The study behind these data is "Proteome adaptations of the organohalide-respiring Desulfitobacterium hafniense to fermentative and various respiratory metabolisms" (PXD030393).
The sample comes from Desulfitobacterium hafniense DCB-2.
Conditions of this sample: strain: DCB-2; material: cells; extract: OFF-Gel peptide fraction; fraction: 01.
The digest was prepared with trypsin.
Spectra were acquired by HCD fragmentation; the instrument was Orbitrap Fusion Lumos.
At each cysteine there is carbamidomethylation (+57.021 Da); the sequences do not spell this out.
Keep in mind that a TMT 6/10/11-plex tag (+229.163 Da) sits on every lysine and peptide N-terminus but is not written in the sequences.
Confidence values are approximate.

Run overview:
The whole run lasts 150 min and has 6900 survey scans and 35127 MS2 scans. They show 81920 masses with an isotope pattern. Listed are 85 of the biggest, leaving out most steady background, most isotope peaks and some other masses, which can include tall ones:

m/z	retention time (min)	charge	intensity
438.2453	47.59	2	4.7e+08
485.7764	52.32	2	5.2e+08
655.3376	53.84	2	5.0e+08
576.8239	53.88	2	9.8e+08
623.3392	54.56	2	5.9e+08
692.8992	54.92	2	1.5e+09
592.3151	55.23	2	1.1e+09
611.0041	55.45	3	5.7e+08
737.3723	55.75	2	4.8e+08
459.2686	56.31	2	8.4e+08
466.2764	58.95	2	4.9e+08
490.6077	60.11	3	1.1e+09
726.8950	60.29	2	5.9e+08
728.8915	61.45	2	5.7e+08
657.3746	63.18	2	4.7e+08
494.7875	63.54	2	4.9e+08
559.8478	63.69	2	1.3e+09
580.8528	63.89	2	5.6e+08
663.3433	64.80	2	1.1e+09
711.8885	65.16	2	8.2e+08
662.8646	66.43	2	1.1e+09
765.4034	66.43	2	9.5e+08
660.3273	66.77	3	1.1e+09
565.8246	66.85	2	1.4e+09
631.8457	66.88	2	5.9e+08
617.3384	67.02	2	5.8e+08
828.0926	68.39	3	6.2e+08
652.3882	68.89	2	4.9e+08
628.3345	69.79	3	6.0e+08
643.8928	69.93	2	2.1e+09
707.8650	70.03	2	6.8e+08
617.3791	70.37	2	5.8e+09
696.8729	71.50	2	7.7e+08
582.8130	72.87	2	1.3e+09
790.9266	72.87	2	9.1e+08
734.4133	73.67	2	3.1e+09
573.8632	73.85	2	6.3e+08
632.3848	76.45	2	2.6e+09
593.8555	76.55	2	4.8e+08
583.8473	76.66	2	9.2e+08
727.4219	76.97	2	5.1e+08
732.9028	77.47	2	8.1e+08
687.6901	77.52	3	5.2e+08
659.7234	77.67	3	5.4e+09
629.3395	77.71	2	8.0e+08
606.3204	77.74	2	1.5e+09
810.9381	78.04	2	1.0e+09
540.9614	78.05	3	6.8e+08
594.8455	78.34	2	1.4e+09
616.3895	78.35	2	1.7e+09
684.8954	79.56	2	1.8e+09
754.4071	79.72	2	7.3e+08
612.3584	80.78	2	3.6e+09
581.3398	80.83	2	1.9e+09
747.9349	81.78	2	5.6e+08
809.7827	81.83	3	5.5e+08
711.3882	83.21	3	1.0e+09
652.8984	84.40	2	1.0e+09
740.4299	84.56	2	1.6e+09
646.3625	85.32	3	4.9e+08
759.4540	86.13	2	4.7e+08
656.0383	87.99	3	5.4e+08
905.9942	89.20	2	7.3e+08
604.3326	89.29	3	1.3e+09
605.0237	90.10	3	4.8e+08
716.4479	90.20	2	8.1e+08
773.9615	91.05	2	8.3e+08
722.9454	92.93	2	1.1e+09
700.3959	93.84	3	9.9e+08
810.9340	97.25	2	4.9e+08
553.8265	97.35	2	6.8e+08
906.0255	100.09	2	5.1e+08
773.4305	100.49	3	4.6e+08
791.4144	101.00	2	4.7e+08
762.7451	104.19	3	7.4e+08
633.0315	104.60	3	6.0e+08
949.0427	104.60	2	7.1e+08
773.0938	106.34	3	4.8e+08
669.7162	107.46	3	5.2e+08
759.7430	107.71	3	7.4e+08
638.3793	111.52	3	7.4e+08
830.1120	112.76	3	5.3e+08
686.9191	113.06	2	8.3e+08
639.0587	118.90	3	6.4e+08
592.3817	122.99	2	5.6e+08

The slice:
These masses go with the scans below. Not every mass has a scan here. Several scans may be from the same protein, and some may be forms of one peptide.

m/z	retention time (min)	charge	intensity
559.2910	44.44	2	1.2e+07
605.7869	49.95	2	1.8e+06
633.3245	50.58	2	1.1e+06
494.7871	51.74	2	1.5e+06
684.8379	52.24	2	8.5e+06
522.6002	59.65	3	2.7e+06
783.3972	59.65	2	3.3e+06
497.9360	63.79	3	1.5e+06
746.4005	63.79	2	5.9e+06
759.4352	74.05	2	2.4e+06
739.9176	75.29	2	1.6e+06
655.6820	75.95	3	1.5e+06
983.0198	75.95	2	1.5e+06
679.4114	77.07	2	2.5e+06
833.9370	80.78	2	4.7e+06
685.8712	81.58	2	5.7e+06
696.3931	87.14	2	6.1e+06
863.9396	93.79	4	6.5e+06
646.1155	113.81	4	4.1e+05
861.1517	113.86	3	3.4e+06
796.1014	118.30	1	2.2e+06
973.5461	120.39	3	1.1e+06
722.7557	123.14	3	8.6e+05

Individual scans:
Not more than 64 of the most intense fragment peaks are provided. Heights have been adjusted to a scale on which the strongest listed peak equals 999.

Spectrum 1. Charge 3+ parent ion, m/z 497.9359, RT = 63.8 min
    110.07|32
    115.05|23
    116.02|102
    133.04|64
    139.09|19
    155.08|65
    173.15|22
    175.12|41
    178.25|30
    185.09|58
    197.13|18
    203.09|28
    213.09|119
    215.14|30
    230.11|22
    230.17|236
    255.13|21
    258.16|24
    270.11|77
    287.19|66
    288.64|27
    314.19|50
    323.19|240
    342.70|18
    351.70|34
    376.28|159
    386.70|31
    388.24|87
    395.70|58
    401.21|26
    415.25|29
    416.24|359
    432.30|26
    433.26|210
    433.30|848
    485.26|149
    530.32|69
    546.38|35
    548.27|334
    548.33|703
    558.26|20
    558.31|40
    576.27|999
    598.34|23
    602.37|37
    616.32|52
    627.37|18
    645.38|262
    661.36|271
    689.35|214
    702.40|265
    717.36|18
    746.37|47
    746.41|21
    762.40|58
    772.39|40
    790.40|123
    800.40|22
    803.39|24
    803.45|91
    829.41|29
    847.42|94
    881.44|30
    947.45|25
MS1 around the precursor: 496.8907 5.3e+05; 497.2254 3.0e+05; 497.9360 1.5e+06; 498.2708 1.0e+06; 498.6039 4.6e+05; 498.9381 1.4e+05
Rank 1: GECITGPDGK - 99%
Fragment matches:
    110.07|32 <?>
    115.05|23 <?>
    116.02|102 <?>
    133.04|64 <imm C(cam)>
    139.09|19 <?>
    155.08|65 <int GP>
    173.15|22 <?>
    175.12|41 <?>
    178.25|30 <?>
    185.09|58 <int PD-CO>
    197.13|18 <int IT-H2O>
    203.09|28 <?>
    213.09|119 <int PD>
    215.14|30 <int IT>
    230.11|22 <?>
    230.17|236 <whole tag>
    255.13|21 <?>
    258.16|24 <?>
    270.11|77 <int GPD>
    287.19|66 <b1>
    288.64|27 <?>
    314.19|50 <y4-H2O²⁺>
    323.19|240 <y4²⁺>
    342.70|18 <y5-H2O²⁺>
    351.70|34 <y5²⁺>
    376.28|159 <y1>
    386.70|31 <?>
    388.24|87 <a2>
    395.70|58 <?>
    401.21|26 <?>
    415.25|29 <?>
    416.24|359 <b2>
    432.30|26 <?>
    433.26|210 <?>
    433.30|848 <y2>
    485.26|149 <?>
    530.32|69 <y3-H2O>
    546.38|35 <?>
    548.27|334 <a3>
    548.33|703 <y3>
    558.26|20 <b3-H2O>
    558.31|40 <?>
    576.27|999 <b3>
    598.34|23 <?>
    602.37|37 <?>
    616.32|52 <?>
    627.37|18 <y4-H2O>
    645.38|262 <y4>
    661.36|271 <a4>
    689.35|214 <b4>
    702.40|265 <y5>
    717.36|18 <?>
    746.37|47 <?>
    746.41|21 <?>
    762.40|58 <a5>
    772.39|40 <b5-H2O>
    790.40|123 <b5>
    800.40|22 <?>
    803.39|24 <?>
    803.45|91 <y6>
    829.41|29 <b6-H2O>
    847.42|94 <b6>
    881.44|30 <?>
    947.45|25 <?>

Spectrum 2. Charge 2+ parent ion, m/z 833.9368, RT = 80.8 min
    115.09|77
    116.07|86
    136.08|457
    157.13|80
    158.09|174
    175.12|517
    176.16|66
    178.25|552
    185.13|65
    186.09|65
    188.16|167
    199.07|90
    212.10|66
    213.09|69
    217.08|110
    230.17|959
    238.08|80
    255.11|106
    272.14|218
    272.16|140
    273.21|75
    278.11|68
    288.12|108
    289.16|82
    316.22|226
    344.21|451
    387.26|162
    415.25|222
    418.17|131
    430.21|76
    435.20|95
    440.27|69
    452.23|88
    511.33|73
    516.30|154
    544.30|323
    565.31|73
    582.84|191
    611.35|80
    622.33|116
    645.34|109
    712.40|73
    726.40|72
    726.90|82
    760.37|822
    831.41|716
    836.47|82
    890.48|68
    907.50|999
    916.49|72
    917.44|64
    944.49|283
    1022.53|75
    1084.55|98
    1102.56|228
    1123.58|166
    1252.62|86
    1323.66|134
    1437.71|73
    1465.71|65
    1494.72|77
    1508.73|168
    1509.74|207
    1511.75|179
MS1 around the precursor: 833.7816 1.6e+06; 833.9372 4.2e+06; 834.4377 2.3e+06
Rank 1: NAETDALTGLYNR - 99%
Fragment matches:
    115.09|77 <?>
    116.07|86 <?>
    136.08|457 <imm Y>
    157.13|80 <int AL-CO>
    158.09|174 <y1-NH3>
    175.12|517 <y1>
    176.16|66 <?>
    178.25|552 <?>
    185.13|65 <int AL>
    186.09|65 <?>
    188.16|167 <?>
    199.07|90 <int TD-H2O>
    212.10|66 <?>
    213.09|69 <?>
    217.08|110 <int TD>
    230.17|959 <whole tag>
    238.08|80 <?>
    255.11|106 <?>
    272.14|218 <y2-NH3>
    272.16|140 <int LTG>
    273.21|75 <?>
    278.11|68 <int YN>
    288.12|108 <int TDA>
    289.16|82 <y2>
    316.22|226 <a1>
    344.21|451 <b1>
    387.26|162 <a2>
    415.25|222 <b2>
    418.17|131 <?>
    430.21|76 <?>
    435.20|95 <y3-NH3>
    440.27|69 <?>
    452.23|88 <y3>
    511.33|73 <?>
    516.30|154 <a3>
    544.30|323 <b3>
    565.31|73 <y4>
    582.84|191 <?>
    611.35|80 <?>
    622.33|116 <y5>
    645.34|109 <b4>
    712.40|73 <?>
    726.40|72 <?>
    726.90|82 <?>
    760.37|822 <b5>
    831.41|716 <b6>
    836.47|82 <y7>
    890.48|68 <y8-NH3>
    907.50|999 <y8>
    916.49|72 <a7>
    917.44|64 <?>
    944.49|283 <b7>
    1022.53|75 <y9>
    1084.55|98 <b9-H2O>
    1102.56|228 <b9>
    1123.58|166 <y10>
    1252.62|86 <y11>
    1323.66|134 <y12>
    1437.71|73 <?>
    1465.71|65 <?>
    1494.72|77 <?>
    1508.73|168 <?>
    1509.74|207 <?>
    1511.75|179 <?>

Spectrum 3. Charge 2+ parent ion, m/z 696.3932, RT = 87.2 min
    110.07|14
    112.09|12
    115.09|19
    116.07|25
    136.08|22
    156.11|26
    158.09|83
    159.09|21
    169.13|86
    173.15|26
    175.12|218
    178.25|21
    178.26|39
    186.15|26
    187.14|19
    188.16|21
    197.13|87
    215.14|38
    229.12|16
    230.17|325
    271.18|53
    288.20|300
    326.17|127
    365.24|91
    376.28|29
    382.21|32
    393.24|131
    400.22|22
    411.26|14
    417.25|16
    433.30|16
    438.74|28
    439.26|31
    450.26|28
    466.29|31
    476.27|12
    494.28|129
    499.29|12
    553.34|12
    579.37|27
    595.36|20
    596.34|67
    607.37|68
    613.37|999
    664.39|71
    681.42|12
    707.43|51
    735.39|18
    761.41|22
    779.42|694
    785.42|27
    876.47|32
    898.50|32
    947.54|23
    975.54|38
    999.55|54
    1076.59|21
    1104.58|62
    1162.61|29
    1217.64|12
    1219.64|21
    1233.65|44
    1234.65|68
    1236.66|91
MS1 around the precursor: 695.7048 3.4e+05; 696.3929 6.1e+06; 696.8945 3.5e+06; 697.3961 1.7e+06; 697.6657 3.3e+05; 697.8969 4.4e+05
Rank 1: YTLGDPVELR - 99%
Fragment matches:
    110.07|14 <?>
    112.09|12 <imm R-NH3>
    115.09|19 <?>
    116.07|25 <?>
    136.08|22 <imm Y>
    156.11|26 <?>
    158.09|83 <y1-NH3>
    159.09|21 <?>
    169.13|86 <int PV-CO>
    173.15|26 <?>
    175.12|218 <y1>
    178.25|21 <?>
    178.26|39 <?>
    186.15|26 <?>
    187.14|19 <int TL-CO>
    188.16|21 <?>
    197.13|87 <int PV>
    215.14|38 <int TL>
    229.12|16 <int VE>
    230.17|325 <whole tag>
    271.18|53 <y2-NH3>
    288.20|300 <y2>
    326.17|127 <int PVE>
    365.24|91 <a1>
    376.28|29 <?>
    382.21|32 <?>
    393.24|131 <b1>
    400.22|22 <y3-NH3>
    411.26|14 <?>
    417.25|16 <y3>
    433.30|16 <?>
    438.74|28 <?>
    439.26|31 <int PVEL>
    450.26|28 <?>
    466.29|31 <a2>
    476.27|12 <b2-H2O>
    494.28|129 <b2>
    499.29|12 <y4-NH3>
    553.34|12 <?>
    579.37|27 <a3>
    595.36|20 <y5-H2O>
    596.34|67 <y5-NH3>
    607.37|68 <b3>
    613.37|999 <y5>
    664.39|71 <b4>
    681.42|12 <?>
    707.43|51 <?>
    735.39|18 <?>
    761.41|22 <b5-H2O>
    779.42|694 <b5>
    785.42|27 <y7>
    876.47|32 <b6>
    898.50|32 <y8>
    947.54|23 <a7>
    975.54|38 <b7>
    999.55|54 <y9>
    1076.59|21 <a8>
    1104.58|62 <b8>
    1162.61|29 <?>
    1217.64|12 <?>
    1219.64|21 <?>
    1233.65|44 <?>
    1234.65|68 <?>
    1236.66|91 <?>

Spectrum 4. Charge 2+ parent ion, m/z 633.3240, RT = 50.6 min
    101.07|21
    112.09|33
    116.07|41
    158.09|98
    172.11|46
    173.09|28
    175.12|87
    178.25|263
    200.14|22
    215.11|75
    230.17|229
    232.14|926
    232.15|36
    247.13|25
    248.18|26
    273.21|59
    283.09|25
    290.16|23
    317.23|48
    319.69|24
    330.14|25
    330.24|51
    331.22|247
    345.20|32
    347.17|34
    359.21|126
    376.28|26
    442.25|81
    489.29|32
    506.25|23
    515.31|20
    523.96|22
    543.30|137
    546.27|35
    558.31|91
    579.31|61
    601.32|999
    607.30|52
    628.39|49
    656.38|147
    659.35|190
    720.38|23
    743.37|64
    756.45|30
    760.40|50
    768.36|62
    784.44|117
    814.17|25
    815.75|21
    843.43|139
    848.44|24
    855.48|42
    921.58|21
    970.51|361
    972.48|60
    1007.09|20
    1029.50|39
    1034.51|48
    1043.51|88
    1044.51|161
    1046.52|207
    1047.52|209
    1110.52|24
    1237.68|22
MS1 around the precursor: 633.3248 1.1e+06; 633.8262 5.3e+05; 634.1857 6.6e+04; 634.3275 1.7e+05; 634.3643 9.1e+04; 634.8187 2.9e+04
Rank 1: EM(+15.99)TLQADGR - 99%
Fragment matches:
    101.07|21 <imm Q>
    112.09|33 <imm R-NH3>
    116.07|41 <?>
    158.09|98 <y1-NH3>
    172.11|46 <?>
    173.09|28 <?>
    175.12|87 <y1>
    178.25|263 <?>
    200.14|22 <?>
    215.11|75 <y2-NH3>
    230.17|229 <whole tag>
    232.14|926 <y2>
    232.15|36 <?>
    247.13|25 <?>
    248.18|26 <?>
    273.21|59 <?>
    283.09|25 <?>
    290.16|23 <?>
    317.23|48 <?>
    319.69|24 <?>
    330.14|25 <y3-NH3>
    330.24|51 <?>
    331.22|247 <a1>
    345.20|32 <?>
    347.17|34 <y3>
    359.21|126 <b1>
    376.28|26 <?>
    442.25|81 <b2-CH4SO>
    489.29|32 <?>
    506.25|23 <b2>
    515.31|20 <?>
    523.96|22 <?>
    543.30|137 <b3-CH4SO>
    546.27|35 <y5>
    558.31|91 <?>
    579.31|61 <?>
    601.32|999 <precursor-CH4SO²⁺>
    607.30|52 <b3>
    628.39|49 <?>
    656.38|147 <b4-CH4SO>
    659.35|190 <y6>
    720.38|23 <b4>
    743.37|64 <y7-NH3>
    756.45|30 <?>
    760.40|50 <y7>
    768.36|62 <?>
    784.44|117 <b5-CH4SO>
    814.17|25 <?>
    815.75|21 <?>
    843.43|139 <y8-CH4SO>
    848.44|24 <b5>
    855.48|42 <b6-CH4SO>
    921.58|21 <?>
    970.51|361 <b7-CH4SO>
    972.48|60 <?>
    1007.09|20 <?>
    1029.50|39 <?>
    1034.51|48 <b7>
    1043.51|88 <?>
    1044.51|161 <?>
    1046.52|207 <?>
    1047.52|209 <?>
    1110.52|24 <?>
    1237.68|22 <?>

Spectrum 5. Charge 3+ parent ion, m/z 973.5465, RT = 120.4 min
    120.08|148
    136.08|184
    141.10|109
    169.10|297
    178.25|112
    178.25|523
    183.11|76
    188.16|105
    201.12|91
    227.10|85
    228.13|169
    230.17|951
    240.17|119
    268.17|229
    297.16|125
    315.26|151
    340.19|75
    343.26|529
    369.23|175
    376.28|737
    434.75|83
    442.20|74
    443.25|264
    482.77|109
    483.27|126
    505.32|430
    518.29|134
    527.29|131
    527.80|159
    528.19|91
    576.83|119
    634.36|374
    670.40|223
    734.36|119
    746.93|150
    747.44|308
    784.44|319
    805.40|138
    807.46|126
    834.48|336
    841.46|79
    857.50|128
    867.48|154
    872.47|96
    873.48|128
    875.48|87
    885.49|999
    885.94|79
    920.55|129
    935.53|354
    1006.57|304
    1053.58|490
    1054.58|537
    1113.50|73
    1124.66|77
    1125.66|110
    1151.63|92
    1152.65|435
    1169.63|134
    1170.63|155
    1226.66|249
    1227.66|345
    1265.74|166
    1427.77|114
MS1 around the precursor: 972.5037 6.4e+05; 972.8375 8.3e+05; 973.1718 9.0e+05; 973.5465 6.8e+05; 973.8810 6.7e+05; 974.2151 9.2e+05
Rank 1: IPTENTPAVLNLSLGYATSLEEK - 99%
Fragment matches:
    120.08|148 <?>
    136.08|184 <imm Y>
    141.10|109 <int PA-CO>
    169.10|297 <int PA>
    178.25|112 <?>
    178.25|523 <?>
    183.11|76 <int LS-H2O>
    188.16|105 <?>
    201.12|91 <int LS>
    227.10|85 <?>
    228.13|169 <int LN>
    230.17|951 <whole tag>
    240.17|119 <?>
    268.17|229 <int PAV>
    297.16|125 <?>
    315.26|151 <a1>
    340.19|75 <?>
    343.26|529 <b1>
    369.23|175 <?>
    376.28|737 <y1>
    434.75|83 <?>
    442.20|74 <int PTEN>
    443.25|264 <?>
    482.77|109 <?>
    483.27|126 <?>
    505.32|430 <y2>
    518.29|134 <?>
    527.29|131 <?>
    527.80|159 <?>
    528.19|91 <?>
    576.83|119 <?>
    634.36|374 <y3>
    670.40|223 <b4>
    734.36|119 <?>
    746.93|150 <?>
    747.44|308 <y4>
    784.44|319 <b5>
    805.40|138 <?>
    807.46|126 <?>
    834.48|336 <y5>
    841.46|79 <?>
    857.50|128 <a6>
    867.48|154 <b6-H2O>
    872.47|96 <?>
    873.48|128 <?>
    875.48|87 <y14-NH3²⁺>
    885.49|999 <b6>
    885.94|79 <?>
    920.55|129 <?>
    935.53|354 <y6>
    1006.57|304 <y7>
    1053.58|490 <b8>
    1054.58|537 <b8+i>
    1113.50|73 <?>
    1124.66|77 <a9>
    1125.66|110 <?>
    1151.63|92 <y8-H2O>
    1152.65|435 <b9>
    1169.63|134 <y8>
    1170.63|155 <y8+i>
    1226.66|249 <y9>
    1227.66|345 <y9+i>
    1265.74|166 <b10>
    1427.77|114 <?>

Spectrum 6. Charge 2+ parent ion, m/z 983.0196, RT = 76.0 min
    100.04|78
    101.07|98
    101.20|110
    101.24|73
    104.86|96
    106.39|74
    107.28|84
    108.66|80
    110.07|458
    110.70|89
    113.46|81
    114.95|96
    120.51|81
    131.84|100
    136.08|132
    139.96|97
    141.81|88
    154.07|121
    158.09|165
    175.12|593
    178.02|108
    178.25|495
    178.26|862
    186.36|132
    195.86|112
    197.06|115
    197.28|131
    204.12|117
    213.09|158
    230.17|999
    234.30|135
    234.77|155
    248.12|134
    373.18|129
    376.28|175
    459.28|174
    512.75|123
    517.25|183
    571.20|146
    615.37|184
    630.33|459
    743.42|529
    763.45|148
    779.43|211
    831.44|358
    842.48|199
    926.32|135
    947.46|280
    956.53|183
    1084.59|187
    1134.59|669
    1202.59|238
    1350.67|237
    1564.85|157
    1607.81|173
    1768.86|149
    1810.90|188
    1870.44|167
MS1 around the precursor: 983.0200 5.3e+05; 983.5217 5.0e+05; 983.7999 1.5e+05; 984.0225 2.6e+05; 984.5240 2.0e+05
Rank 1: QTGVTDANGEAQILYR - 90%
Fragment matches:
    100.04|78 <?>
    101.07|98 <imm Q>
    101.20|110 <?>
    101.24|73 <?>
    104.86|96 <?>
    106.39|74 <?>
    107.28|84 <?>
    108.66|80 <?>
    110.07|458 <?>
    110.70|89 <?>
    113.46|81 <?>
    114.95|96 <?>
    120.51|81 <?>
    131.84|100 <?>
    136.08|132 <imm Y>
    139.96|97 <?>
    141.81|88 <?>
    154.07|121 <?>
    158.09|165 <y1-NH3>
    175.12|593 <y1>
    178.02|108 <?>
    178.25|495 <?>
    178.26|862 <?>
    186.36|132 <?>
    195.86|112 <?>
    197.06|115 <?>
    197.28|131 <?>
    204.12|117 <?>
    213.09|158 <?>
    230.17|999 <whole tag>
    234.30|135 <?>
    234.77|155 <?>
    248.12|134 <?>
    373.18|129 <?>
    376.28|175 <?>
    459.28|174 <b2>
    512.75|123 <?>
    517.25|183 <?>
    571.20|146 <?>
    615.37|184 <b4>
    630.33|459 <?>
    743.42|529 <?>
    763.45|148 <y6>
    779.43|211 <?>
    831.44|358 <b6>
    842.48|199 <?>
    926.32|135 <?>
    947.46|280 <?>
    956.53|183 <?>
    1084.59|187 <?>
    1134.59|669 <y10>
    1202.59|238 <b10>
    1350.67|237 <y12>
    1564.85|157 <?>
    1607.81|173 <y15>
    1768.86|149 <?>
    1810.90|188 <?>
    1870.44|167 <?>

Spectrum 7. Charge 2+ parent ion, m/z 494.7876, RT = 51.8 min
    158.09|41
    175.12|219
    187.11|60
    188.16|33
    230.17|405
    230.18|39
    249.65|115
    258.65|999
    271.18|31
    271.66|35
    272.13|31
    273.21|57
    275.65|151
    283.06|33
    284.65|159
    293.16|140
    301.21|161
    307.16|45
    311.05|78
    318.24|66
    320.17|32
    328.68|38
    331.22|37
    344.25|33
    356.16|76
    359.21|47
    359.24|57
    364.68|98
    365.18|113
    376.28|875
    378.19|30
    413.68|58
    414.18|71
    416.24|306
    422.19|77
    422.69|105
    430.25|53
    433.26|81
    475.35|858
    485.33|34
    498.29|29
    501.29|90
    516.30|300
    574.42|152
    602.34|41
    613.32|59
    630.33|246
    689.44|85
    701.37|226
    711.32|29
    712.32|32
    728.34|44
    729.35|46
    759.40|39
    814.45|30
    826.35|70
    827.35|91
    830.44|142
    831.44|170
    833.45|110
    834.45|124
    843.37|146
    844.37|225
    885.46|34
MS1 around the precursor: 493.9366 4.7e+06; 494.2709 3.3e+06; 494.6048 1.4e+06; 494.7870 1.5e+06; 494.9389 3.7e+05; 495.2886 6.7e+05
Rank 1: EAAEAIR - 90%
Fragment matches:
    158.09|41 <y1-NH3>
    175.12|219 <y1>
    187.11|60 <?>
    188.16|33 <?>
    230.17|405 <whole tag>
    230.18|39 <?>
    249.65|115 <?>
    258.65|999 <?>
    271.18|31 <y2-NH3>
    271.66|35 <?>
    272.13|31 <?>
    273.21|57 <?>
    275.65|151 <?>
    283.06|33 <?>
    284.65|159 <?>
    293.16|140 <?>
    301.21|161 <?>
    307.16|45 <?>
    311.05|78 <?>
    318.24|66 <?>
    320.17|32 <?>
    328.68|38 <?>
    331.22|37 <a1>
    344.25|33 <?>
    356.16|76 <?>
    359.21|47 <b1>
    359.24|57 <y3>
    364.68|98 <?>
    365.18|113 <?>
    376.28|875 <?>
    378.19|30 <?>
    413.68|58 <?>
    414.18|71 <?>
    416.24|306 <?>
    422.19|77 <?>
    422.69|105 <?>
    430.25|53 <b2>
    433.26|81 <?>
    475.35|858 <?>
    485.33|34 <?>
    498.29|29 <?>
    501.29|90 <b3>
    516.30|300 <?>
    574.42|152 <?>
    602.34|41 <a4>
    613.32|59 <?>
    630.33|246 <b4>
    689.44|85 <?>
    701.37|226 <b5>
    711.32|29 <?>
    712.32|32 <?>
    728.34|44 <?>
    729.35|46 <?>
    759.40|39 <?>
    814.45|30 <b6>
    826.35|70 <?>
    827.35|91 <?>
    830.44|142 <?>
    831.44|170 <?>
    833.45|110 <?>
    834.45|124 <?>
    843.37|146 <?>
    844.37|225 <?>
    885.46|34 <?>

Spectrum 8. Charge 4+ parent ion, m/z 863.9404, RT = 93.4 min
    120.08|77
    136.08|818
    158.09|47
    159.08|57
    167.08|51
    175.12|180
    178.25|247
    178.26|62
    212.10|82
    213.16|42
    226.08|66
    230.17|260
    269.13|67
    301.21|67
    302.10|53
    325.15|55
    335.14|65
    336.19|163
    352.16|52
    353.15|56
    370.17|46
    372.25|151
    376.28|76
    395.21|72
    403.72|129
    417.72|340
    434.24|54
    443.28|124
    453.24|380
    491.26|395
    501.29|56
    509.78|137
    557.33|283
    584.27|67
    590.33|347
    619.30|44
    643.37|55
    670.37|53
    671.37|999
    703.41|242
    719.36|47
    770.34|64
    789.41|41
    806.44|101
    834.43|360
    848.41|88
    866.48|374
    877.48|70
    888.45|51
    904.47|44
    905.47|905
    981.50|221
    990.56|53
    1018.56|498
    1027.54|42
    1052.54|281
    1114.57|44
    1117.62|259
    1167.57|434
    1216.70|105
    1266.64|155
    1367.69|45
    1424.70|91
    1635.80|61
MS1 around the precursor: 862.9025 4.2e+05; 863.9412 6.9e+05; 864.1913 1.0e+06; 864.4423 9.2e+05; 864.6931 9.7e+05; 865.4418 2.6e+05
Rank 1: not identified

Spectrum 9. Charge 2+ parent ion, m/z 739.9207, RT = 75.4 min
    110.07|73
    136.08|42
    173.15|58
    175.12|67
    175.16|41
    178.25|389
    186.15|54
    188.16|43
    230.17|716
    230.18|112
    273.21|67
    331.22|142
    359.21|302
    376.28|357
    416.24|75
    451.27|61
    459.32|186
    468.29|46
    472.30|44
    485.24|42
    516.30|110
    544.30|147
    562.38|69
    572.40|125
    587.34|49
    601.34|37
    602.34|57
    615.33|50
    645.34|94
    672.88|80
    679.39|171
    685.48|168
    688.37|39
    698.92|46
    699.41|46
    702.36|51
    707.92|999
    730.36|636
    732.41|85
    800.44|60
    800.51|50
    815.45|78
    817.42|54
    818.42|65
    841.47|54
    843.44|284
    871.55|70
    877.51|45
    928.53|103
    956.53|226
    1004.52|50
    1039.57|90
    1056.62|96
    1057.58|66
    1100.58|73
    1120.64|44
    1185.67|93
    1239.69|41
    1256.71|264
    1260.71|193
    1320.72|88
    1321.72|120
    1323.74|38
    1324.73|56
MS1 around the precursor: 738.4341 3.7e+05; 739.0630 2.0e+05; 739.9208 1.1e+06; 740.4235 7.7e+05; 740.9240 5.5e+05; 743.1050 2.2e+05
Rank 1: EGQADLLM(+15.99)K - 99%
Fragment matches:
    110.07|73 <?>
    136.08|42 <?>
    173.15|58 <?>
    175.12|67 <?>
    175.16|41 <?>
    178.25|389 <?>
    186.15|54 <?>
    188.16|43 <?>
    230.17|716 <whole tag>
    230.18|112 <?>
    273.21|67 <?>
    331.22|142 <a1>
    359.21|302 <b1>
    376.28|357 <y1>
    416.24|75 <b2>
    451.27|61 <?>
    459.32|186 <y2-CH4SO>
    468.29|46 <?>
    472.30|44 <?>
    485.24|42 <?>
    516.30|110 <a3>
    544.30|147 <b3>
    562.38|69 <?>
    572.40|125 <y3-CH4SO>
    587.34|49 <a4>
    601.34|37 <?>
    602.34|57 <?>
    615.33|50 <b4>
    645.34|94 <?>
    672.88|80 <?>
    679.39|171 <?>
    685.48|168 <y4-CH4SO>
    688.37|39 <?>
    698.92|46 <?>
    699.41|46 <?>
    702.36|51 <a5>
    707.92|999 <precursor-CH4SO²⁺>
    730.36|636 <b5>
    732.41|85 <?>
    800.44|60 <?>
    800.51|50 <y5-CH4SO>
    815.45|78 <a6>
    817.42|54 <?>
    818.42|65 <?>
    841.47|54 <?>
    843.44|284 <b6>
    871.55|70 <y6-CH4SO>
    877.51|45 <?>
    928.53|103 <a7>
    956.53|226 <b7>
    1004.52|50 <?>
    1039.57|90 <b8-CH4SO>
    1056.62|96 <y8-CH4SO>
    1057.58|66 <?>
    1100.58|73 <?>
    1120.64|44 <y8>
    1185.67|93 <?>
    1239.69|41 <?>
    1256.71|264 <?>
    1260.71|193 <?>
    1320.72|88 <?>
    1321.72|120 <?>
    1323.74|38 <?>
    1324.73|56 <?>

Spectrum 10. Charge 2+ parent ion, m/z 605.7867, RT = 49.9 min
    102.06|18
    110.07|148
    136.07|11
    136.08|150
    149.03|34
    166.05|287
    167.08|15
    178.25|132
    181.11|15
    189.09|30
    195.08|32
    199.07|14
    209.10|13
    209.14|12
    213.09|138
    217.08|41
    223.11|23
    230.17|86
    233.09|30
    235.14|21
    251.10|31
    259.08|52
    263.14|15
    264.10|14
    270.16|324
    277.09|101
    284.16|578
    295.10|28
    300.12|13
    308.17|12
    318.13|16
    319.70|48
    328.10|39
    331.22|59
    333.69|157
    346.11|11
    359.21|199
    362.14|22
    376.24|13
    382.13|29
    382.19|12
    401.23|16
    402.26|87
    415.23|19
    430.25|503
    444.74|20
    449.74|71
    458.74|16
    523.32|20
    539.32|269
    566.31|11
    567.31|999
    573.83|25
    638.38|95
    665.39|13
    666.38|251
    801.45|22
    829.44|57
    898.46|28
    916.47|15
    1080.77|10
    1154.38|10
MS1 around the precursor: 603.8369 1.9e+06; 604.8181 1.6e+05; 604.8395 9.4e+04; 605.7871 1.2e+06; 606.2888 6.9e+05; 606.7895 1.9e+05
Rank 1: unknown

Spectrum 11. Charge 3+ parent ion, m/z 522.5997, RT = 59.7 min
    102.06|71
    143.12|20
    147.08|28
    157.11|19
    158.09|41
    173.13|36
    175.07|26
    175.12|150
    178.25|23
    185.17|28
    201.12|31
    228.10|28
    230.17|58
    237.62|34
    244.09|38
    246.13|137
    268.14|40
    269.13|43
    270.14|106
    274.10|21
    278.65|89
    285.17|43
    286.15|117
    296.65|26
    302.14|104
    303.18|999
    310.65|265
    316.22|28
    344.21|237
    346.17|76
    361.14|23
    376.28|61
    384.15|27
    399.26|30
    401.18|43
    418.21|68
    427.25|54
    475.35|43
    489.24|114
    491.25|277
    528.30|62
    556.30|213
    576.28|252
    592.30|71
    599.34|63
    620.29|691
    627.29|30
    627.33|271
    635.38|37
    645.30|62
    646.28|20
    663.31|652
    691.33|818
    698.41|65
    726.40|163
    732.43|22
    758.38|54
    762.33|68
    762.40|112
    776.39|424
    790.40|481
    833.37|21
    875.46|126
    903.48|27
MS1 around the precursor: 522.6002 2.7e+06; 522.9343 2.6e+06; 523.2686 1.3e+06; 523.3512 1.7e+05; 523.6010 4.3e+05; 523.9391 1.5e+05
Rank 1: NM(+15.99)EAVLSSADQR - 99%
Fragment matches:
    102.06|71 <imm E>
    143.12|20 <?>
    147.08|28 <int SS-CO>
    157.11|19 <y1-H2O>
    158.09|41 <y1-NH3>
    173.13|36 <int LS-CO>
    175.07|26 <int SS>
    175.12|150 <y1>
    178.25|23 <?>
    185.17|28 <?>
    201.12|31 <int LS>
    228.10|28 <?>
    230.17|58 <whole tag>
    237.62|34 <?>
    244.09|38 <int DQ>
    246.13|137 <?>
    268.14|40 <?>
    269.13|43 <?>
    270.14|106 <?>
    274.10|21 <int SAD>
    278.65|89 <?>
    285.17|43 <y2-H2O>
    286.15|117 <y2-NH3>
    296.65|26 <?>
    302.14|104 <?>
    303.18|999 <y2>
    310.65|265 <?>
    316.22|28 <a1>
    344.21|237 <b1>
    346.17|76 <?>
    361.14|23 <int SSAD>
    376.28|61 <?>
    384.15|27 <?>
    399.26|30 <?>
    401.18|43 <y3-NH3>
    418.21|68 <y3>
    427.25|54 <b2-CH4SO>
    475.35|43 <?>
    489.24|114 <y4>
    491.25|277 <b2>
    528.30|62 <?>
    556.30|213 <b3-CH4SO>
    576.28|252 <y5>
    592.30|71 <a3>
    599.34|63 <?>
    620.29|691 <b3>
    627.29|30 <?>
    627.33|271 <b4-CH4SO>
    635.38|37 <?>
    645.30|62 <y6-H2O>
    646.28|20 <y6-NH3>
    663.31|652 <y6>
    691.33|818 <b4>
    698.41|65 <?>
    726.40|163 <b5-CH4SO>
    732.43|22 <?>
    758.38|54 <y7-H2O>
    762.33|68 <?>
    762.40|112 <a5>
    776.39|424 <y7>
    790.40|481 <b5>
    833.37|21 <?>
    875.46|126 <y8>
    903.48|27 <b6>

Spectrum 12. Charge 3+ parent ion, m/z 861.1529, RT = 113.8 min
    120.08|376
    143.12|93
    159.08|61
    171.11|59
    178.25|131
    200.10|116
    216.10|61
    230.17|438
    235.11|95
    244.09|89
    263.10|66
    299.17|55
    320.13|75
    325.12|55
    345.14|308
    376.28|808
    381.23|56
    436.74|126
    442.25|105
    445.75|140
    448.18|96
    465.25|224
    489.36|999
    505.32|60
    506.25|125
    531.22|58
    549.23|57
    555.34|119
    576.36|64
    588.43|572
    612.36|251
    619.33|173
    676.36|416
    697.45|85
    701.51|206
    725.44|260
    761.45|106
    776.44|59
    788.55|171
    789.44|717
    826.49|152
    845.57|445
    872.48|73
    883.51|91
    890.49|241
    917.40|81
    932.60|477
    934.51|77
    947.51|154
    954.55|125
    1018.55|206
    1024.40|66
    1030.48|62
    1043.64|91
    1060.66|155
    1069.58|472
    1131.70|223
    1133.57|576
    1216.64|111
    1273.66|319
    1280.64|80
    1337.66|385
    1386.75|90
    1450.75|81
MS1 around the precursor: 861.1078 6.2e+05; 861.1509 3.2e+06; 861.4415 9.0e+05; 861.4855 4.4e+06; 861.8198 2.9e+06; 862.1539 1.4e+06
Rank 1: M(+15.99)ELGITGADFGIAQSGSLVLK - 99%
Fragment matches:
    120.08|376 <imm F>
    143.12|93 <int LG-CO>
    159.08|61 <int TG>
    171.11|59 <int LG>
    178.25|131 <?>
    200.10|116 <int AQ>
    216.10|61 <int QS>
    230.17|438 <whole tag>
    235.11|95 <int DF-CO>
    244.09|89 <int GAD>
    263.10|66 <int DF>
    299.17|55 <?>
    320.13|75 <int DFG>
    325.12|55 <?>
    345.14|308 <int TGAD>
    376.28|808 <y1>
    381.23|56 <?>
    436.74|126 <?>
    442.25|105 <b2-CH4SO>
    445.75|140 <?>
    448.18|96 <?>
    465.25|224 <?>
    489.36|999 <y2>
    505.32|60 <?>
    506.25|125 <b2>
    531.22|58 <?>
    549.23|57 <?>
    555.34|119 <b3-CH4SO>
    576.36|64 <?>
    588.43|572 <y3>
    612.36|251 <b4-CH4SO>
    619.33|173 <b3>
    676.36|416 <b4>
    697.45|85 <?>
    701.51|206 <y4>
    725.44|260 <b5-CH4SO>
    761.45|106 <a5>
    776.44|59 <?>
    788.55|171 <y5>
    789.44|717 <b5>
    826.49|152 <b6-CH4SO>
    845.57|445 <y6>
    872.48|73 <b6-H2O>
    883.51|91 <b7-CH4SO>
    890.49|241 <b6>
    917.40|81 <?>
    932.60|477 <y7>
    934.51|77 <?>
    947.51|154 <b7>
    954.55|125 <b8-CH4SO>
    1018.55|206 <b8>
    1024.40|66 <?>
    1030.48|62 <?>
    1043.64|91 <y8-NH3>
    1060.66|155 <y8>
    1069.58|472 <b9-CH4SO>
    1131.70|223 <y9>
    1133.57|576 <b9>
    1216.64|111 <b10-CH4SO>
    1273.66|319 <b11-CH4SO>
    1280.64|80 <b10>
    1337.66|385 <b11>
    1386.75|90 <b12-CH4SO>
    1450.75|81 <b12>

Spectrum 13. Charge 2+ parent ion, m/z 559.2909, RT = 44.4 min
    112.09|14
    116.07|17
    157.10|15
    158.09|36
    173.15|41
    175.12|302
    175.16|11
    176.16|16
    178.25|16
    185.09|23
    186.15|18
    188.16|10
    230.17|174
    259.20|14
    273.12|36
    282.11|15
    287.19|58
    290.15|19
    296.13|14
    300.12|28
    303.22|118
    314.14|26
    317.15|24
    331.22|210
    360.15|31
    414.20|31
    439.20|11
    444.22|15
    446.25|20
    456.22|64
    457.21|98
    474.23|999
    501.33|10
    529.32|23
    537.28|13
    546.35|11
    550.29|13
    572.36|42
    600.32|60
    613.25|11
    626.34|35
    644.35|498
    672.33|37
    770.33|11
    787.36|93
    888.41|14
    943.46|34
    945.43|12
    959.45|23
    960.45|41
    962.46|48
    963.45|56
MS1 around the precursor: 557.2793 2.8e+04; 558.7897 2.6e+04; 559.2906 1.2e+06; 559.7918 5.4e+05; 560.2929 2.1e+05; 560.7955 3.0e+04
Rank 1: TPTDPSDR - 99%
Fragment matches:
    112.09|14 <imm R-NH3>
    116.07|17 <?>
    157.10|15 <int PS-CO>
    158.09|36 <y1-NH3>
    173.15|41 <?>
    175.12|302 <y1>
    175.16|11 <?>
    176.16|16 <?>
    178.25|16 <?>
    185.09|23 <int PS>
    186.15|18 <?>
    188.16|10 <?>
    230.17|174 <whole tag>
    259.20|14 <?>
    273.12|36 <y2-NH3>
    282.11|15 <int DPS-H2O>
    287.19|58 <?>
    290.15|19 <y2>
    296.13|14 <int PTD-H2O>
    300.12|28 <int DPS>
    303.22|118 <a1>
    314.14|26 <int PTD>
    317.15|24 <?>
    331.22|210 <b1>
    360.15|31 <y3-NH3>
    414.20|31 <?>
    439.20|11 <?>
    444.22|15 <?>
    446.25|20 <?>
    456.22|64 <y4-H2O>
    457.21|98 <y4-NH3>
    474.23|999 <y4>
    501.33|10 <a3>
    529.32|23 <b3>
    537.28|13 <?>
    546.35|11 <?>
    550.29|13 <precursor-H2O²⁺>
    572.36|42 <?>
    600.32|60 <?>
    613.25|11 <int PTDPSD>
    626.34|35 <b4-H2O>
    644.35|498 <b4>
    672.33|37 <?>
    770.33|11 <y7-NH3>
    787.36|93 <y7>
    888.41|14 <?>
    943.46|34 <b7>
    945.43|12 <?>
    959.45|23 <?>
    960.45|41 <?>
    962.46|48 <?>
    963.45|56 <?>

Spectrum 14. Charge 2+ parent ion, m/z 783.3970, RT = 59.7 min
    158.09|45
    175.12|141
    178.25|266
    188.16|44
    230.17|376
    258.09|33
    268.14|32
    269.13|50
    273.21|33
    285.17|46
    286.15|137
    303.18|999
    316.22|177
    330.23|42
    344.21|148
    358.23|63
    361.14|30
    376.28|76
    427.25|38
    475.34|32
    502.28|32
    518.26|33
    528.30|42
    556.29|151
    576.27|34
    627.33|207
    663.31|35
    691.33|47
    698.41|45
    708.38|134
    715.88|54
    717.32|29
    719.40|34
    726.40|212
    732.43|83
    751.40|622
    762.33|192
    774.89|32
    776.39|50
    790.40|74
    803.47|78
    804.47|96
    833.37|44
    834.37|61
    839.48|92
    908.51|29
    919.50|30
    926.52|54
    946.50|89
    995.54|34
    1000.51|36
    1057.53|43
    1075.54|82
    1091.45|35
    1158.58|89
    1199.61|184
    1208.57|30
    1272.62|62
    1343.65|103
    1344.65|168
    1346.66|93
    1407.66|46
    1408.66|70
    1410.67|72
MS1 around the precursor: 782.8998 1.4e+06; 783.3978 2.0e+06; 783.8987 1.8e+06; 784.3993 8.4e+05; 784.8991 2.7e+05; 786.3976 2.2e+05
The same neutral mass as scan 11, at another charge and at about the same time. Recurring here: that scan's b1, b4, b5, y1, y2, y5, y6 and y7.
Rank 1: NM(+15.99)EAVLSSADQR - 99%
Fragment matches:
    158.09|45 <y1-NH3>
    175.12|141 <y1>
    178.25|266 <?>
    188.16|44 <?>
    230.17|376 <whole tag>
    258.09|33 <?>
    268.14|32 <?>
    269.13|50 <?>
    273.21|33 <?>
    285.17|46 <y2-H2O>
    286.15|137 <y2-NH3>
    303.18|999 <y2>
    316.22|177 <a1>
    330.23|42 <?>
    344.21|148 <b1>
    358.23|63 <?>
    361.14|30 <int SSAD>
    376.28|76 <?>
    427.25|38 <b2-CH4SO>
    475.34|32 <?>
    502.28|32 <?>
    518.26|33 <?>
    528.30|42 <?>
    556.29|151 <b3-CH4SO>
    576.27|34 <y5>
    627.33|207 <b4-CH4SO>
    663.31|35 <y6>
    691.33|47 <b4>
    698.41|45 <?>
    708.38|134 <?>
    715.88|54 <?>
    717.32|29 <?>
    719.40|34 <?>
    726.40|212 <b5-CH4SO>
    732.43|83 <?>
    751.40|622 <precursor-CH4SO²⁺>
    762.33|192 <?>
    774.89|32 <precursor-NH3²⁺>
    776.39|50 <y7>
    790.40|74 <b5>
    803.47|78 <?>
    804.47|96 <?>
    833.37|44 <?>
    834.37|61 <?>
    839.48|92 <b6-CH4SO>
    908.51|29 <?>
    919.50|30 <?>
    926.52|54 <b7-CH4SO>
    946.50|89 <y9>
    995.54|34 <?>
    1000.51|36 <?>
    1057.53|43 <y10-H2O>
    1075.54|82 <y10>
    1091.45|35 <?>
    1158.58|89 <y11-CH4SO>
    1199.61|184 <b10-CH4SO>
    1208.57|30 <?>
    1272.62|62 <?>
    1343.65|103 <?>
    1344.65|168 <?>
    1346.66|93 <?>
    1407.66|46 <?>
    1408.66|70 <?>
    1410.67|72 <?>

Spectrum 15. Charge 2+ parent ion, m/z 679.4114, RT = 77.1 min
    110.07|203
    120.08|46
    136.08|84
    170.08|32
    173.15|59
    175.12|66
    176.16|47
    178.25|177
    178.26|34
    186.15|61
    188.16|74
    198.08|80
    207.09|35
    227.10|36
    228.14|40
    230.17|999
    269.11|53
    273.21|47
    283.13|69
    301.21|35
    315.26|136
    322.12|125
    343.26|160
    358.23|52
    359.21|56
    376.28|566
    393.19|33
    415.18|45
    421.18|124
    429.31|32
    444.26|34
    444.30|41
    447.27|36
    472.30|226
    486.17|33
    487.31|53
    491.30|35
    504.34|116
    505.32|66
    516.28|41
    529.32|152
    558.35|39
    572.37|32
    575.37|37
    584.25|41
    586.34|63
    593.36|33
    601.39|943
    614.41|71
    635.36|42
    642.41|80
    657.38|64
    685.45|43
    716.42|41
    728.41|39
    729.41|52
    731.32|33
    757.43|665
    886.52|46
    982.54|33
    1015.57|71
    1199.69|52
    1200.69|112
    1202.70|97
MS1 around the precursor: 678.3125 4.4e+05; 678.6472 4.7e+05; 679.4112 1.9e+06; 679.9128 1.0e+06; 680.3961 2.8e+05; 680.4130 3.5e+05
Rank 1: IEGIDPQK - 99%
Fragment matches:
    110.07|203 <?>
    120.08|46 <?>
    136.08|84 <?>
    170.08|32 <?>
    173.15|59 <?>
    175.12|66 <?>
    176.16|47 <?>
    178.25|177 <?>
    178.26|34 <?>
    186.15|61 <?>
    188.16|74 <?>
    198.08|80 <?>
    207.09|35 <?>
    227.10|36 <?>
    228.14|40 <?>
    230.17|999 <whole tag>
    269.11|53 <?>
    273.21|47 <?>
    283.13|69 <?>
    301.21|35 <?>
    315.26|136 <a1>
    322.12|125 <?>
    343.26|160 <b1>
    358.23|52 <?>
    359.21|56 <?>
    376.28|566 <y1>
    393.19|33 <?>
    415.18|45 <int EGID>
    421.18|124 <?>
    429.31|32 <?>
    444.26|34 <?>
    444.30|41 <a2>
    447.27|36 <?>
    472.30|226 <b2>
    486.17|33 <?>
    487.31|53 <y2-NH3>
    491.30|35 <?>
    504.34|116 <y2>
    505.32|66 <?>
    516.28|41 <?>
    529.32|152 <b3>
    558.35|39 <?>
    572.37|32 <?>
    575.37|37 <?>
    584.25|41 <?>
    586.34|63 <?>
    593.36|33 <?>
    601.39|943 <y3>
    614.41|71 <a4>
    635.36|42 <?>
    642.41|80 <b4>
    657.38|64 <?>
    685.45|43 <?>
    716.42|41 <y4>
    728.41|39 <?>
    729.41|52 <?>
    731.32|33 <?>
    757.43|665 <b5>
    886.52|46 <y6>
    982.54|33 <b7>
    1015.57|71 <y7>
    1199.69|52 <?>
    1200.69|112 <?>
    1202.70|97 <?>

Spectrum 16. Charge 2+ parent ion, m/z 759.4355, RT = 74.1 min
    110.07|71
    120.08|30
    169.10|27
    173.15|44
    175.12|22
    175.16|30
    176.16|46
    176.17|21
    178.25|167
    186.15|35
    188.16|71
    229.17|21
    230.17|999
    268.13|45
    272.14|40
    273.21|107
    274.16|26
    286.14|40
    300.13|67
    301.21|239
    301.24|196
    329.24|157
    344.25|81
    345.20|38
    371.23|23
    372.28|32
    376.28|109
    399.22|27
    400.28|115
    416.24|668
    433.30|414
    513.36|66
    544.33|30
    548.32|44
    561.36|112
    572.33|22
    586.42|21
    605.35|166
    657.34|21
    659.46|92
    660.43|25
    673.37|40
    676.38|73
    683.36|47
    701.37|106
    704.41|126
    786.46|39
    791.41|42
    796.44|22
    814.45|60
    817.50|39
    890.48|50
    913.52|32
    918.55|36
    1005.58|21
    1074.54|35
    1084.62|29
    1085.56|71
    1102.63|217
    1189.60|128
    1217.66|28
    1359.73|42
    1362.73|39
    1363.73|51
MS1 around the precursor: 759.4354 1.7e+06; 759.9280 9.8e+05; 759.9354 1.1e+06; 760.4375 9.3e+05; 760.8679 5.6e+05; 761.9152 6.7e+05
Rank 1: ADPSTIVGDGK - 99%
Fragment matches:
    110.07|71 <?>
    120.08|30 <?>
    169.10|27 <?>
    173.15|44 <?>
    175.12|22 <?>
    175.16|30 <?>
    176.16|46 <?>
    176.17|21 <?>
    178.25|167 <?>
    186.15|35 <?>
    188.16|71 <?>
    229.17|21 <?>
    230.17|999 <whole tag>
    268.13|45 <int PST-H2O>
    272.14|40 <?>
    273.21|107 <a1>
    274.16|26 <?>
    286.14|40 <int PST>
    300.13|67 <?>
    301.21|239 <b1>
    301.24|196 <?>
    329.24|157 <?>
    344.25|81 <?>
    345.20|38 <?>
    371.23|23 <int TIVG>
    372.28|32 <?>
    376.28|109 <y1>
    399.22|27 <int PSTI>
    400.28|115 <?>
    416.24|668 <b2>
    433.30|414 <y2>
    513.36|66 <?>
    544.33|30 <?>
    548.32|44 <y3>
    561.36|112 <?>
    572.33|22 <?>
    586.42|21 <?>
    605.35|166 <y4>
    657.34|21 <?>
    659.46|92 <?>
    660.43|25 <?>
    673.37|40 <a5>
    676.38|73 <?>
    683.36|47 <b5-H2O>
    701.37|106 <b5>
    704.41|126 <y5>
    786.46|39 <a6>
    791.41|42 <?>
    796.44|22 <b6-H2O>
    814.45|60 <b6>
    817.50|39 <y6>
    890.48|50 <?>
    913.52|32 <b7>
    918.55|36 <y7>
    1005.58|21 <y8>
    1074.54|35 <?>
    1084.62|29 <y9-H2O>
    1085.56|71 <b9>
    1102.63|217 <y9>
    1189.60|128 <?>
    1217.66|28 <y10>
    1359.73|42 <?>
    1362.73|39 <?>
    1363.73|51 <?>

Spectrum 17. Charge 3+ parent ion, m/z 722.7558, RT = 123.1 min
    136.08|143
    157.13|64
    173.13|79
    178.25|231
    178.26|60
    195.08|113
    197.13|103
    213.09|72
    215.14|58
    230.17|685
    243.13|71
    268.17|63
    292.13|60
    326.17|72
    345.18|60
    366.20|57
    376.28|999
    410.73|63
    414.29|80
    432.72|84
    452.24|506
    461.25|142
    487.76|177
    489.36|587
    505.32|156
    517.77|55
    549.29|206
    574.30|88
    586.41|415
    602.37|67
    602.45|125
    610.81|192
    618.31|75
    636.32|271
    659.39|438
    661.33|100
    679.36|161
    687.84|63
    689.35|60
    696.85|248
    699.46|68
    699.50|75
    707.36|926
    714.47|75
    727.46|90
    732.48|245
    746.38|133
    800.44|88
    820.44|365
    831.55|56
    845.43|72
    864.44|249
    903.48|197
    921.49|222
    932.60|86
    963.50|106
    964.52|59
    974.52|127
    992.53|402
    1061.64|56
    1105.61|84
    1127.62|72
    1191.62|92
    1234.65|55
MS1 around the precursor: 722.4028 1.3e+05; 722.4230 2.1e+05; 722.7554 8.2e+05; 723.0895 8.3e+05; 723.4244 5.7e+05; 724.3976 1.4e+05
Rank 1: AISTM(+15.99)DVIDYIIPLK - 99%
Fragment matches:
    136.08|143 <imm Y>
    157.13|64 <?>
    173.13|79 <?>
    178.25|231 <?>
    178.26|60 <?>
    195.08|113 <?>
    197.13|103 <?>
    213.09|72 <?>
    215.14|58 <?>
    230.17|685 <whole tag>
    243.13|71 <?>
    268.17|63 <?>
    292.13|60 <?>
    326.17|72 <?>
    345.18|60 <?>
    366.20|57 <?>
    376.28|999 <y1>
    410.73|63 <?>
    414.29|80 <b2>
    432.72|84 <?>
    452.24|506 <?>
    461.25|142 <?>
    487.76|177 <?>
    489.36|587 <y2>
    505.32|156 <?>
    517.77|55 <?>
    549.29|206 <?>
    574.30|88 <?>
    586.41|415 <y3>
    602.37|67 <b4>
    602.45|125 <?>
    610.81|192 <?>
    618.31|75 <?>
    636.32|271 <?>
    659.39|438 <?>
    661.33|100 <?>
    679.36|161 <?>
    687.84|63 <?>
    689.35|60 <?>
    696.85|248 <?>
    699.46|68 <?>
    699.50|75 <y4>
    707.36|926 <?>
    714.47|75 <?>
    727.46|90 <?>
    732.48|245 <?>
    746.38|133 <?>
    800.44|88 <b6-CH4SO>
    820.44|365 <?>
    831.55|56 <?>
    845.43|72 <?>
    864.44|249 <b6>
    903.48|197 <?>
    921.49|222 <?>
    932.60|86 <?>
    963.50|106 <b7>
    964.52|59 <?>
    974.52|127 <?>
    992.53|402 <?>
    1061.64|56 <?>
    1105.61|84 <?>
    1127.62|72 <b9-CH4SO>
    1191.62|92 <b9>
    1234.65|55 <?>

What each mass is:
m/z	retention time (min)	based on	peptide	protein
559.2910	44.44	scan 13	TPTDPSDR	LPXTG-motif cell wall anchor domain protein (B8FUN8)
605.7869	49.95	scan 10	unknown	-
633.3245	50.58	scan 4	EM(+15.99)TLQADGR	LPXTG-motif cell wall anchor domain protein (B8FUN8)
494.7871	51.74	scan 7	EAAEAIR	Diguanylate cyclase (B8FUY7)
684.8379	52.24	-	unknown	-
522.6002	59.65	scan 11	NM(+15.99)EAVLSSADQR	Diguanylate cyclase (B8FUY7)
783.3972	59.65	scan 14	NM(+15.99)EAVLSSADQR	Diguanylate cyclase (B8FUY7)
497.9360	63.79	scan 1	GECITGPDGK	LPXTG-motif cell wall anchor domain protein (B8FUN8)
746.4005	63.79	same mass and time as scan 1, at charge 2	GECITGPDGK	LPXTG-motif cell wall anchor domain protein (B8FUN8)
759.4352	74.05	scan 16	ADPSTIVGDGK	LPXTG-motif cell wall anchor domain protein (B8FUN8)
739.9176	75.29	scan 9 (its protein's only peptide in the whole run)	EGQADLLM(+15.99)K	Phosphate butyryltransferase (B8FQA0) (rests on one peptide)
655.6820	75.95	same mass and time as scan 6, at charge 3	QTGVTDANGEAQILYR	LPXTG-motif cell wall anchor domain protein (B8FUN8)
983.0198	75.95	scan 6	QTGVTDANGEAQILYR	LPXTG-motif cell wall anchor domain protein (B8FUN8)
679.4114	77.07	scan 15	IEGIDPQK	LPXTG-motif cell wall anchor domain protein (B8FUN8)
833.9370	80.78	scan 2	NAETDALTGLYNR	Diguanylate cyclase (B8FUY7)
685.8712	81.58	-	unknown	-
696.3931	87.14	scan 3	YTLGDPVELR	LPXTG-motif cell wall anchor domain protein (B8FUN8)
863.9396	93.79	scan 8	unknown	-
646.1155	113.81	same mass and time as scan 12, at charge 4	M(+15.99)ELGITGADFGIAQSGSLVLK	LUD domain-containing protein (B8G1M7)
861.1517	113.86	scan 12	M(+15.99)ELGITGADFGIAQSGSLVLK	LUD domain-containing protein (B8G1M7)
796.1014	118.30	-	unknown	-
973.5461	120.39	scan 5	IPTENTPAVLNLSLGYATSLEEK	Diguanylate cyclase (B8FUY7)
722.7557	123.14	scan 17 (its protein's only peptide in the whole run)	AISTM(+15.99)DVIDYIIPLK	FMN-binding domain protein (B8FXY9) (rests on one peptide)

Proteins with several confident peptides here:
- Scans 1, 3, 4, 6, 13, 15 and 16: 7 peptides of LPXTG-motif cell wall anchor domain protein (Dhaf_4303, B8FUN8). These scans cover residues 1072-1090, 1571-1581, 1624-1639, 1643-1650, 1713-1722 and 2059-2066 of its 2122 residues.
- Scans 2, 5, 7, 11 and 14: 4 peptides of Diguanylate cyclase (Dhaf_0567, B8FUY7). These scans cover residues 124-136, 181-187 and 228-262 of its 280 residues.